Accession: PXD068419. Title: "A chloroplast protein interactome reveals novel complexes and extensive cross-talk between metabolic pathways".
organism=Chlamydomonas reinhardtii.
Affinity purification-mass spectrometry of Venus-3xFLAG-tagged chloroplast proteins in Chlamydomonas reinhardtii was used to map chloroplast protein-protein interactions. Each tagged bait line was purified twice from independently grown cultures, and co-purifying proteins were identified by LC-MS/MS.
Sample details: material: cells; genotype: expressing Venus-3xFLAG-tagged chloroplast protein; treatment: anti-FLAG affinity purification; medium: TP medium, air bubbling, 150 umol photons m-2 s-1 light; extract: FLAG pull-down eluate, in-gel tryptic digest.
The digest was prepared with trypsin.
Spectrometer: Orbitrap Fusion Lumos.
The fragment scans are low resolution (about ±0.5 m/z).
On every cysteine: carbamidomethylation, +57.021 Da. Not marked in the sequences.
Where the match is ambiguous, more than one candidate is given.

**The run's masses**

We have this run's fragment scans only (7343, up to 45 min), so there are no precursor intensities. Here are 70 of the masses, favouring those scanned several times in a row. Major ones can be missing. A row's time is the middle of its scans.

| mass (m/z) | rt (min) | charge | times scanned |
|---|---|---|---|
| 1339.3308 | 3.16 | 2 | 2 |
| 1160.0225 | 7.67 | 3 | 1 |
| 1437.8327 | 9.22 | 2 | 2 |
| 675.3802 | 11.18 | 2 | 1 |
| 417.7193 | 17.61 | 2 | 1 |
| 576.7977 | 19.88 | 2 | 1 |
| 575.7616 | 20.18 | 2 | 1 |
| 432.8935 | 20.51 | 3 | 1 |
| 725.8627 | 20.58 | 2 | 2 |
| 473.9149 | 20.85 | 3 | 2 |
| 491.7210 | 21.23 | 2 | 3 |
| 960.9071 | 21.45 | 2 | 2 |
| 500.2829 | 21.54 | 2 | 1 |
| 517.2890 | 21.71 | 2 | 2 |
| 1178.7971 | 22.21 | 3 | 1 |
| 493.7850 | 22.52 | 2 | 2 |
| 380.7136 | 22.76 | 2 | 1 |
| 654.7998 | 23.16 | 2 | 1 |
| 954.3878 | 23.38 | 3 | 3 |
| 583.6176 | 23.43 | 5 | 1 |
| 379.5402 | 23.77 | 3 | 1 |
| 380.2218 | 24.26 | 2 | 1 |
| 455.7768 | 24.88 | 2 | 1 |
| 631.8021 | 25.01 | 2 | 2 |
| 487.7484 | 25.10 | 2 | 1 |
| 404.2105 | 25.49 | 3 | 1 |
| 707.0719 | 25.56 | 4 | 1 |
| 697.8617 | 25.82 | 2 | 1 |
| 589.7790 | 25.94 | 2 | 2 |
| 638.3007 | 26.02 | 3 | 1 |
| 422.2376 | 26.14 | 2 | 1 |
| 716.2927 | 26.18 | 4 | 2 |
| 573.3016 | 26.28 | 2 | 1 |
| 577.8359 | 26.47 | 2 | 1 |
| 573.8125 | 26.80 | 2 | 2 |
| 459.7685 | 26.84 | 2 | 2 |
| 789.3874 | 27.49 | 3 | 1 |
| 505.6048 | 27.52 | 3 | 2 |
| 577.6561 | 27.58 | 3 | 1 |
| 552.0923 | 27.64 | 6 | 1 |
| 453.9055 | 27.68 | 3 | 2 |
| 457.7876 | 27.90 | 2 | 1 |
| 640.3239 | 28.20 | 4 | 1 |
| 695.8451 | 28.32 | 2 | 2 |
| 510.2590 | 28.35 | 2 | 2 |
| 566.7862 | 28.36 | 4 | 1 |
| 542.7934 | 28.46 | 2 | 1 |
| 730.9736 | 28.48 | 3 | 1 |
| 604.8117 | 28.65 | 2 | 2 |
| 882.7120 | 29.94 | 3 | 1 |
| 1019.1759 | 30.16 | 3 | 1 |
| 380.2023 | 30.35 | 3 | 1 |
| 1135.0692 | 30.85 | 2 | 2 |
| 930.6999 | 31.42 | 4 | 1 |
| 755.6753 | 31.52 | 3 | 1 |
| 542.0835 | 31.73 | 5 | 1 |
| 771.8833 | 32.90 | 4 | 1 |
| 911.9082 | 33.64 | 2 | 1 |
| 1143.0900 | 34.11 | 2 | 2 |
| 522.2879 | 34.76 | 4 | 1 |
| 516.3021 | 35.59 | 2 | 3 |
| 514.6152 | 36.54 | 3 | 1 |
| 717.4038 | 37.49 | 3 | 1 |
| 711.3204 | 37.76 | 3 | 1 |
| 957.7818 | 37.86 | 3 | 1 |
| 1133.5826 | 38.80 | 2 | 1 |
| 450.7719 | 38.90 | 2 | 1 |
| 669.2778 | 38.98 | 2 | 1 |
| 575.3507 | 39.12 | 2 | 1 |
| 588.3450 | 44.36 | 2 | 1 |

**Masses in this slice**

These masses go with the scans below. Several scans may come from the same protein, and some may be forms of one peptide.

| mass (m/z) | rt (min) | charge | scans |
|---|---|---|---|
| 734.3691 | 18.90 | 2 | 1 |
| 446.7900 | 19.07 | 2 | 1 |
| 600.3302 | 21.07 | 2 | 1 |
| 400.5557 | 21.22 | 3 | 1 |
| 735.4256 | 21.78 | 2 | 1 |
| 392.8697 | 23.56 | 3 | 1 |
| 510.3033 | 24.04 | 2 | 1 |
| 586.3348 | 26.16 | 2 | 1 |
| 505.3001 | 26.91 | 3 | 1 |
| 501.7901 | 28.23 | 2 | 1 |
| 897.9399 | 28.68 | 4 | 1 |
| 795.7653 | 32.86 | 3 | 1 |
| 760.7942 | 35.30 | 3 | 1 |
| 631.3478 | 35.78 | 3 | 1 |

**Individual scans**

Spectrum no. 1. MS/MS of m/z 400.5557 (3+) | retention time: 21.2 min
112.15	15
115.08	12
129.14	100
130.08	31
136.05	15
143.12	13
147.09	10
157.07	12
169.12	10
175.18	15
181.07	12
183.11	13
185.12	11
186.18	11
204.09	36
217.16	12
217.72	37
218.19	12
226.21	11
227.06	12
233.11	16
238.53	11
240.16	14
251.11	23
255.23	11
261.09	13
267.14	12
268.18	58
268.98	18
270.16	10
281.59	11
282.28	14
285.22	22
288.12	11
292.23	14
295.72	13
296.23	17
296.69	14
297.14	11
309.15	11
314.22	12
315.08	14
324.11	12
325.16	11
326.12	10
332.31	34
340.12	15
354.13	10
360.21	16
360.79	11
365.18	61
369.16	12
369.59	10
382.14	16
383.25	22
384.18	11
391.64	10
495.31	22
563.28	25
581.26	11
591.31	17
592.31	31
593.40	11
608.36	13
Rank 1: QRPPEPYKGK (99%)
Protein: Large ribosomal subunit protein uL6 alpha-beta domain-containing protein (CHLRE_09g415950v5, A8J503)
Identified fragments: 129.14 [y1-H2O], 136.05 [Imm-Y], 143.12 [b2++], 147.09 [y1], 204.09 [y2], 267.14 [b2-H2O], 285.22 [b2], 296.69 [y5++], 314.22 [y3-H2O], 332.31 [y3], 365.18 [b3-NH3], 382.14 [b3], 495.31 [y4], 592.31 [y5], 593.40 [y5 M+1], 608.36 [b5]

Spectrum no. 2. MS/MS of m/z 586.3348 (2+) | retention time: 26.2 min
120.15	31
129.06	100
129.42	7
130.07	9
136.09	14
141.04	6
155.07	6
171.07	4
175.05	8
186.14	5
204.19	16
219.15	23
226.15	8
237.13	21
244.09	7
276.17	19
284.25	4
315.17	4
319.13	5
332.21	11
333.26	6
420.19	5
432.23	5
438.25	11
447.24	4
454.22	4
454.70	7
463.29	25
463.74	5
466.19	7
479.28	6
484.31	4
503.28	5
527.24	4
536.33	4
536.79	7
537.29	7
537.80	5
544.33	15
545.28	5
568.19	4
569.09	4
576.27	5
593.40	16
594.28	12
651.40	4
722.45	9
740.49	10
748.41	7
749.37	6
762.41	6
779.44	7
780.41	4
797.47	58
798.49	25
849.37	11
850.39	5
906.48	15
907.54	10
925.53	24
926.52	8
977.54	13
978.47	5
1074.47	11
Rank 1: VFKGFGGFKGK (99%)
Protein: Small ribosomal subunit protein uS4c (rps4, P48270)
Identified fragments: 120.15 [Imm-F], 129.06 [y1-H2O], 186.14 [y2-H2O], 204.19 [y2], 219.15 [a2], 315.17 [y3-NH3], 332.21 [y3], 432.23 [b4], 463.29 [y9++], 479.28 [y4], 536.33 [y5], 576.27 [y6-NH3], 593.40 [y6], 722.45 [y7-H2O], 740.49 [y7], 779.44 [y8-H2O], 797.47 [y8], 798.49 [y8 M+1], 925.53 [y9], 926.52 [y9 M+1]

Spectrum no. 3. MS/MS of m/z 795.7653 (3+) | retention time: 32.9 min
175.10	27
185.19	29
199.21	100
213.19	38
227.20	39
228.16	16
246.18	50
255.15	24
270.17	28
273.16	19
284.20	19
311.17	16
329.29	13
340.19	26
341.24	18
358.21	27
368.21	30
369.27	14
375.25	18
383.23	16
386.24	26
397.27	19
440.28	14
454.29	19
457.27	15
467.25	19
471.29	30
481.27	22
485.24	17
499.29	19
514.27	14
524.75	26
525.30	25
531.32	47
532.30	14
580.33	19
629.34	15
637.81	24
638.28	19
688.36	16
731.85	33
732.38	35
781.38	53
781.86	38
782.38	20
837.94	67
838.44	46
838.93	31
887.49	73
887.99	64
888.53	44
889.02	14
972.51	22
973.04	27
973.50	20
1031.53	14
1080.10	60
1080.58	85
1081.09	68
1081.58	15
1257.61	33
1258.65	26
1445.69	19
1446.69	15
Rank 1: ILGGTGIVIVSTPEGLMTDREAR (99%)
Protein: Small ribosomal subunit protein uS8c (rps8, P59775)
Identified fragments: 175.10 [y1], 199.21 [a2], 227.20 [b2], 246.18 [y2], 284.20 [b3], 358.21 [y3-NH3], 375.25 [y3], 471.29 [a6], 481.27 [b6-H2O], 499.29 [b6], 514.27 [y4-NH3], 524.75 [y9++], 531.32 [y4], 532.30 [y4 M+1], 637.81 [y11++], 688.36 [y12++], 731.85 [y13++], 781.38 [y14++], 837.94 [y15++], 887.49 [y16++], 972.51 [y18++], 1031.53 [y9-NH3], 1080.10 [y21++], 1445.69 [y13-NH3], 1446.69 [y13-NH3 M+1]

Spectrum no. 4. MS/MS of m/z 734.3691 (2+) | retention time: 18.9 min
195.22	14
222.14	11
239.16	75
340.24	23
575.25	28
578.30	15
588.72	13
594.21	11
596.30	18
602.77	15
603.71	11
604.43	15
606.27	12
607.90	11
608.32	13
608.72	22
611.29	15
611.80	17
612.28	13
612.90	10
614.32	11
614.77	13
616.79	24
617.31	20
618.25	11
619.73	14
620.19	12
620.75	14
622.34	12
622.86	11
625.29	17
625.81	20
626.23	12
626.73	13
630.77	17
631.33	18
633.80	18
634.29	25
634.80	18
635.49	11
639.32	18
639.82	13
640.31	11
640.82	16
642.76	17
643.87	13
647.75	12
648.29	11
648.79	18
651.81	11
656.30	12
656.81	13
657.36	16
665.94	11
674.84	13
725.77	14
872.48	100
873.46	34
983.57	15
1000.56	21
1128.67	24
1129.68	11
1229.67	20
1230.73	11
Rank 1: THTKQPAEGQQSR (99%)
Protein: Uncharacterized protein (CHLRE_06g300800v5, A8INR7)
Identified fragments: 239.16 [b2], 340.24 [b3], 575.25 [y5], 578.30 [b5-H2O], 596.30 [b5], 872.48 [y8], 873.46 [y8 M+1], 1000.56 [y9], 1128.67 [y10], 1129.68 [y10 M+1], 1229.67 [y11], 1230.73 [y11 M+1]

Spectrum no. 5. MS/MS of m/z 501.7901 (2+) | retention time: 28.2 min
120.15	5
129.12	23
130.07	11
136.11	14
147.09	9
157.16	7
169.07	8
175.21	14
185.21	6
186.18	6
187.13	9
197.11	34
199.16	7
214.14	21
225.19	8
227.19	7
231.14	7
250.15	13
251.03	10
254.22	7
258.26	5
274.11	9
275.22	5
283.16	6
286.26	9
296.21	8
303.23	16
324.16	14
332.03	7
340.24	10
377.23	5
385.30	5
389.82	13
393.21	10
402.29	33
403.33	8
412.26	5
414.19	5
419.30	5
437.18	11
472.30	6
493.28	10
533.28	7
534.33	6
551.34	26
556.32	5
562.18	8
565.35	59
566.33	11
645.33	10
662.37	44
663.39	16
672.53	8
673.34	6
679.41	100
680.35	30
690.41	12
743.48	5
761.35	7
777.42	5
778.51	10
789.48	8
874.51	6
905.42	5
Rank 1: (pyro)-QLVNYVRK (99%)
Protein: Small ribosomal subunit protein uS4c (rps4, P48270)
Identified fragments: 129.12 [y1-H2O], 136.11 [Imm-Y], 147.09 [y1], 197.11 [a2], 225.19 [b2], 283.16 [y4++], 286.26 [y2-NH3], 296.21 [a3], 303.23 [y2], 324.16 [b3], 340.24 [y5++], 385.30 [y3-NH3], 389.82 [y6++], 402.29 [y3], 403.33 [y3 M+1], 565.35 [y4], 566.33 [y4 M+1], 662.37 [y5-NH3], 663.39 [y5-NH3 M+1], 679.41 [y5], 680.35 [y5 M+1], 761.35 [y6-NH3], 778.51 [y6], 874.51 [y7-NH3]

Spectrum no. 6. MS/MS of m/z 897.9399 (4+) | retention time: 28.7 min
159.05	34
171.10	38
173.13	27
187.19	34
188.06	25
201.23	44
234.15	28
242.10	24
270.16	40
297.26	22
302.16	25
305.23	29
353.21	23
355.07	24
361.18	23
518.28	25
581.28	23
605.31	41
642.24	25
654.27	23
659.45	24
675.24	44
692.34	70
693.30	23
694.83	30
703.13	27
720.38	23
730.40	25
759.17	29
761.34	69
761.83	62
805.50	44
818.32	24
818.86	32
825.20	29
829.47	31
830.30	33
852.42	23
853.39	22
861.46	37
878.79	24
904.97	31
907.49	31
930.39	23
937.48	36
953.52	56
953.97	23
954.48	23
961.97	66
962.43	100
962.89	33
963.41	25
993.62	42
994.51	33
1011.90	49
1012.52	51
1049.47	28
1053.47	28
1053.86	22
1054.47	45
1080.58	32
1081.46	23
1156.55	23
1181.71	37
Rank 1: KLLEGEECRM(ox)SGDLSSNVTVSVTSSTISSNVASK (99%)
Protein: Keratin, type II cytoskeletal 2 epidermal (KRT2, P35908, Homo sapiens) (or a close relative), a common contaminant
Identified fragments: 234.15 [y2], 242.10 [b2], 305.23 [y3], 518.28 [y5], 605.31 [y6], 692.34 [y7], 693.30 [y7 M+1], 761.34 [b13++], 805.50 [y8], 818.32 [b14++], 825.20 [y17-H2O++], 861.46 [b15++], 904.97 [b16++], 962.43 [b17++], 993.62 [y10], 994.51 [y10 M+1], 1011.90 [b18++], 1080.58 [y11], 1081.46 [y11 M+1], 1181.71 [y12]

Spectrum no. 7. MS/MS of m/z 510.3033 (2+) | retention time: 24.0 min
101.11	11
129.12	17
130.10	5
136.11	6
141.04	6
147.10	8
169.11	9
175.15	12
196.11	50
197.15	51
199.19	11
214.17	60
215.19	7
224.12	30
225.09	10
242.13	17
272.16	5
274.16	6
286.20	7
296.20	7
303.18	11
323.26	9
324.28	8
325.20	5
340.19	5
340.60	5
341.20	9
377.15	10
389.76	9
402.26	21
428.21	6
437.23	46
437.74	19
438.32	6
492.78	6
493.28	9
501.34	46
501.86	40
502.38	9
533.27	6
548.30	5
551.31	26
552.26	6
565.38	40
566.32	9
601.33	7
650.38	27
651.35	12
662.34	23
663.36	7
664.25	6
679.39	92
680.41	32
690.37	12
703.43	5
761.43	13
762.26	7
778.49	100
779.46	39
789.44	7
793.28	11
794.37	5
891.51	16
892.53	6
Compared with scan 5, the neutral mass is about 17.03 Da heavier. Shared peaks include scan 5's y1, y2, y3, y4, y5, y5++, y6 and y6++. Shifted by that mass: that scan's b2 to 242.13, b3 to 341.20.
Rank 1: QLVNYVRK (99%)
Protein: Small ribosomal subunit protein uS4c (rps4, P48270)
Identified fragments: 101.11 [a1], 129.12 [y1-H2O], 136.11 [Imm-Y], 147.10 [y1], 214.17 [a2], 224.12 [b2-H2O], 242.13 [b2], 286.20 [y2-NH3], 303.18 [y2], 323.26 [b3-H2O], 340.19 [y5++], 341.20 [b3], 389.76 [y6++], 402.26 [y3], 437.23 [b4-H2O or b7++], 501.34 [p-H2O++], 548.30 [y4-NH3], 565.38 [y4], 566.32 [y4 M+1], 601.33 [b5-NH3], 662.34 [y5-NH3], 663.36 [y5-NH3 M+1], 679.39 [y5], 680.41 [y5 M+1], 761.43 [y6-NH3], 762.26 [y6-NH3 M+1], 778.49 [y6], 779.46 [y6 M+1], 891.51 [y7], 892.53 [y7 M+1]

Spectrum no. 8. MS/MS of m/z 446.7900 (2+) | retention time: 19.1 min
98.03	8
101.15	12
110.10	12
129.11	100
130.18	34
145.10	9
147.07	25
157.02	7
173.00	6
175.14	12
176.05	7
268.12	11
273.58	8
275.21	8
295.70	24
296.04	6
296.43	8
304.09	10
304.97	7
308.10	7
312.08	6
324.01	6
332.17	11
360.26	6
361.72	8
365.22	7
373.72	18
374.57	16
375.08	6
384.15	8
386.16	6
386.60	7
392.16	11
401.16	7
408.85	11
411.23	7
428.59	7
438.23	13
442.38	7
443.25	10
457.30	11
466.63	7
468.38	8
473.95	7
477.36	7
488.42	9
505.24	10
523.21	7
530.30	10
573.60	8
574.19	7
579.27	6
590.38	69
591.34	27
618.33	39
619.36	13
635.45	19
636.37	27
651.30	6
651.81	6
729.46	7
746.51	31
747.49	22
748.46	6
Rank 1: KIYRGKK (75%) / other (25%)
Protein: Small ribosomal subunit protein uS8c (rps8, P59775), if the peptide is right
Identified fragments: 101.15 [a1], 129.11 [y1-H2O], 147.07 [y1], 275.21 [y2], 332.17 [y3], 488.42 [y4], 618.33 [b5], 619.36 [b5 M+1], 651.30 [y5], 729.46 [b6-NH3], 746.51 [b6]

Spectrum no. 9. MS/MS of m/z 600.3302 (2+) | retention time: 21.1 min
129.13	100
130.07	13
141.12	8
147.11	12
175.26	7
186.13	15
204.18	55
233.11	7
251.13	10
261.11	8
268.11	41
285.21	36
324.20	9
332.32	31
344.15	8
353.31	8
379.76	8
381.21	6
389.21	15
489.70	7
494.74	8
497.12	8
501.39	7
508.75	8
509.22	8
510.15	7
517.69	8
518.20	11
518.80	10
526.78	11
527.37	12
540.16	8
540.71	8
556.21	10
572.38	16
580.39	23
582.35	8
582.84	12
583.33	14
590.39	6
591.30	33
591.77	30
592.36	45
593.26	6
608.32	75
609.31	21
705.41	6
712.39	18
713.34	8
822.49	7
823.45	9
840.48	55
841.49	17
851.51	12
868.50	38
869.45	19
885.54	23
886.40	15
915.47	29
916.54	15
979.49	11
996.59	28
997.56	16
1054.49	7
Same neutral mass as scan 1, at another charge and at about the same time. Recurring here: scan 1's b2, b5, y1, y2, y3 and y5.
Rank 1: QRPPEPYKGK (98%)
Protein: Large ribosomal subunit protein uL6 alpha-beta domain-containing protein (CHLRE_09g415950v5, A8J503)
Identified fragments: 129.13 [y1-H2O], 147.11 [y1], 186.13 [y2-H2O], 204.18 [y2], 268.11 [b2-NH3], 285.21 [b2], 332.32 [y3], 527.37 [b9++ or y9-H2O++], 580.39 [a5], 590.39 [b5-H2O], 591.30 [p-H2O++], 592.36 [y5], 593.26 [y5 M+1], 608.32 [b5], 609.31 [b5 M+1], 705.41 [b6], 851.51 [b7-NH3], 868.50 [b7], 869.45 [b7 M+1], 915.47 [y8], 916.54 [y8 M+1], 979.49 [b8-NH3], 996.59 [b8], 997.56 [b8 M+1]

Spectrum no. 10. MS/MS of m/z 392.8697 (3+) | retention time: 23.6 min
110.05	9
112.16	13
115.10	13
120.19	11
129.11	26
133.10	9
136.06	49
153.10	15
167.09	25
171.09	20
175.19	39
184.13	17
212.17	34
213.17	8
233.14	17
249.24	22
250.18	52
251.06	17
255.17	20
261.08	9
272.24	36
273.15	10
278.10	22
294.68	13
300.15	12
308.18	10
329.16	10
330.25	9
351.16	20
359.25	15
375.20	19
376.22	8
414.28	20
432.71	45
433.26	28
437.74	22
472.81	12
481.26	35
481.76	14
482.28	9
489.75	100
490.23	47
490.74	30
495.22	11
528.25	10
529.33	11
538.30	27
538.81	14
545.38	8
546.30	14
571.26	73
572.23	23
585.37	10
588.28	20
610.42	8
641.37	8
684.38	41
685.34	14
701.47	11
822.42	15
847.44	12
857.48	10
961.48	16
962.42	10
Rank 1: TPNYICRPR (99%)
Protein: Small ribosomal subunit protein uS4c (rps4, P48270)
Identified fragments: 136.06 [Imm-Y], 171.09 [a2], 175.19 [y1], 255.17 [y2-NH3], 272.24 [y2], 294.68 [y4++], 351.16 [y5++], 375.20 [b6++], 432.71 [y6++], 489.75 [y7++], 538.30 [y8++], 588.28 [y4], 701.47 [y5]

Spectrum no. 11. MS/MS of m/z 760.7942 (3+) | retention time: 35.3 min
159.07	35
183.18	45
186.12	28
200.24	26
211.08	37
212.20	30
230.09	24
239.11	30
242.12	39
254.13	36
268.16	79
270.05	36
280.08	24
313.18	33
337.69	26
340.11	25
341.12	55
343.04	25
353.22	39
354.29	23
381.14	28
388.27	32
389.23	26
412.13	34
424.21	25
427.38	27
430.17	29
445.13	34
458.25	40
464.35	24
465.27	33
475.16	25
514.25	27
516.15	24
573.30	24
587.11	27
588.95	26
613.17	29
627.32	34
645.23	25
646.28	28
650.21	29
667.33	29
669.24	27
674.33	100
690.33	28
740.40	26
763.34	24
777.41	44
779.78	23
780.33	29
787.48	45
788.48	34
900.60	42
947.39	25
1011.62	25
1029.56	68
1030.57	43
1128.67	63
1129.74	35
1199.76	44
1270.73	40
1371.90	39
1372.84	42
Rank 1: IKPLGLTSVTAAVELITKGNVR (99%)
Protein: Small ribosomal subunit protein uS4c (rps4, P48270)
Identified fragments: 242.12 [b2], 337.69 [y6++], 388.27 [y3], 445.13 [y4], 458.25 [y13+++], 573.30 [y5], 674.33 [y6], 779.78 [y15++], 787.48 [y7], 900.60 [y8], 947.39 [b19++], 1029.56 [y9], 1030.57 [y9 M+1], 1128.67 [y10], 1129.74 [y10 M+1], 1199.76 [y11], 1270.73 [y12], 1371.90 [y13], 1372.84 [y13 M+1]

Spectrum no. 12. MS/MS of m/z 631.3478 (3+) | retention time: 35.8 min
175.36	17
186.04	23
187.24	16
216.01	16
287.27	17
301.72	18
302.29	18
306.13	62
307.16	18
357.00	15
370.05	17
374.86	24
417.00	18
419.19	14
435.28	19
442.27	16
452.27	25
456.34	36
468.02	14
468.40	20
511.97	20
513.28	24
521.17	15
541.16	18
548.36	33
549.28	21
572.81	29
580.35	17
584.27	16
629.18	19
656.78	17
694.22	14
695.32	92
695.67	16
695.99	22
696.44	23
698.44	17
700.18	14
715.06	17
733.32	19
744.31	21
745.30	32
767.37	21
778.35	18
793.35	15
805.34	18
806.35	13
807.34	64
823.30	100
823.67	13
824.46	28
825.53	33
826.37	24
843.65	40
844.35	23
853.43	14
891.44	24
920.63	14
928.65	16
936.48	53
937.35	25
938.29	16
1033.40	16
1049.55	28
Rank 1: IKESTGQVLLQFLEMR (99%)
Protein: Small ribosomal subunit protein uS4c (rps4, P48270)
Identified fragments: 186.04 [b3++], 306.13 [y2], 435.28 [y3], 548.36 [y4], 695.32 [y5], 744.31 [b7], 805.34 [y6-H2O], 823.30 [y6], 936.48 [y7], 937.35 [y7 M+1], 1049.55 [y8]

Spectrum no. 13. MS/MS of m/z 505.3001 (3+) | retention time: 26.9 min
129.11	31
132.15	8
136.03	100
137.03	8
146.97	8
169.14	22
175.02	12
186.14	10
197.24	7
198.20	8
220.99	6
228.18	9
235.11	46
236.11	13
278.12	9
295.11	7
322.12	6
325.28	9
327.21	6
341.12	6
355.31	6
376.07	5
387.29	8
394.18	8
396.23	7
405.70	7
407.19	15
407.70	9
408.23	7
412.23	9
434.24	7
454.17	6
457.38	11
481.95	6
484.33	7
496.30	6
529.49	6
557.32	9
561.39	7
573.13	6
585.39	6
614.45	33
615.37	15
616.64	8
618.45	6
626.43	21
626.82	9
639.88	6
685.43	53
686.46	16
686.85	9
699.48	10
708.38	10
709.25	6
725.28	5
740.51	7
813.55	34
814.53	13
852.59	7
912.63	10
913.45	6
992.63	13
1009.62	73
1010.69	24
Rank 1: VYGGQPVKAGGIIVR (99%)
Protein: Uncharacterized protein (CHLRE_06g300800v5, A8INR7)
Identified fragments: 136.03 [Imm-Y], 175.02 [y1], 235.11 [a2], 387.29 [y3], 407.19 [y8++], 557.32 [y5], 614.45 [y6], 615.37 [y6 M+1], 626.43 [y13++], 685.43 [y7], 686.46 [y7 M+1], 708.38 [y14++], 813.55 [y8], 814.53 [y8 M+1], 912.63 [y9], 913.45 [y9 M+1], 992.63 [y10-NH3], 1009.62 [y10], 1010.69 [y10 M+1]

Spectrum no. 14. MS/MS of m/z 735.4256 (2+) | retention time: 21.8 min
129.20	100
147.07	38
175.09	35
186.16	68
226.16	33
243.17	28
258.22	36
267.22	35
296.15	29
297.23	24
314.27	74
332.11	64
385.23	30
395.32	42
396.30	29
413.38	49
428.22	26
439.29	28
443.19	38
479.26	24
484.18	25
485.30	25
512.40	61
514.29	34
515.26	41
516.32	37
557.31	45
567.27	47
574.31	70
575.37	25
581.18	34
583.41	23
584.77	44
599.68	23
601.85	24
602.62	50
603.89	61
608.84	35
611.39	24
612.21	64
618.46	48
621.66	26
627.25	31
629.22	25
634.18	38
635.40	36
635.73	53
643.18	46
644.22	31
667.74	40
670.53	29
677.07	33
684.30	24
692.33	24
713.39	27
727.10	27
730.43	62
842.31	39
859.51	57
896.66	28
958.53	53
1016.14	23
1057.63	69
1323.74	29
Rank 1: KGKVVVEGVNQGQK (99%)
Protein: KOW domain-containing protein (CHLRE_16g652550v5, A8J9D9)
Identified fragments: 147.07 [y1], 186.16 [b2], 296.15 [b3-H2O], 314.27 [b3], 332.11 [y3], 395.32 [b4-H2O], 413.38 [b4], 512.40 [b5], 574.31 [y5], 575.37 [y5 M+1], 583.41 [a6], 611.39 [b6], 643.18 [y12++], 713.39 [y7-NH3], 730.43 [y7], 859.51 [y8], 896.66 [b9], 958.53 [y9], 1057.63 [y10], 1323.74 [b13]

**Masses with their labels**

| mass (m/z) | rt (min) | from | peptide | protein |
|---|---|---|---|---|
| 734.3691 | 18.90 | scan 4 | THTKQPAEGQQSR | Uncharacterized protein (A8INR7) |
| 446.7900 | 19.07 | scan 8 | KIYRGKK (uncertain) | rps8, if the peptide is right |
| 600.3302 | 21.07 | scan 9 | QRPPEPYKGK | Large ribosomal subunit protein uL6 alpha-beta domain-containing protein (A8J503) |
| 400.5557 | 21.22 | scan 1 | QRPPEPYKGK | Large ribosomal subunit protein uL6 alpha-beta domain-containing protein (A8J503) |
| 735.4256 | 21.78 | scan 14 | KGKVVVEGVNQGQK | KOW domain-containing protein (A8J9D9) |
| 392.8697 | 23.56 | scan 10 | TPNYICRPR | rps4 |
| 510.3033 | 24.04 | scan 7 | QLVNYVRK | rps4 |
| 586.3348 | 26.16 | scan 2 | VFKGFGGFKGK | rps4 |
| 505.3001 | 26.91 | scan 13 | VYGGQPVKAGGIIVR | Uncharacterized protein (A8INR7) |
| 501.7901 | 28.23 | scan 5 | (pyro)-QLVNYVRK | rps4 |
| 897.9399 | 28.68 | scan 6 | KLLEGEECRM(ox)SGDLSSNVTVSVTSSTISSNVASK | KRT2 of Homo sapiens (or a close relative), a contaminant |
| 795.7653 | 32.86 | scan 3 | ILGGTGIVIVSTPEGLMTDREAR | rps8 |
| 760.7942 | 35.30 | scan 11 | IKPLGLTSVTAAVELITKGNVR | rps4 |
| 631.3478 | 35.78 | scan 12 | IKESTGQVLLQFLEMR | rps4 |

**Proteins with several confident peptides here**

- Scans 2, 5, 7, 10, 11 and 12: 5 peptides of Small ribosomal subunit protein uS4c (rps4, P48270). These scans cover residues 30-40, 85-92, 96-111, 198-219 and 227-235 of its 257 residues.
- Scans 4 and 13: 2 peptides of Uncharacterized protein (CHLRE_06g300800v5, A8INR7). These scans cover residues 53-67 and 123-135 of its 161 residues.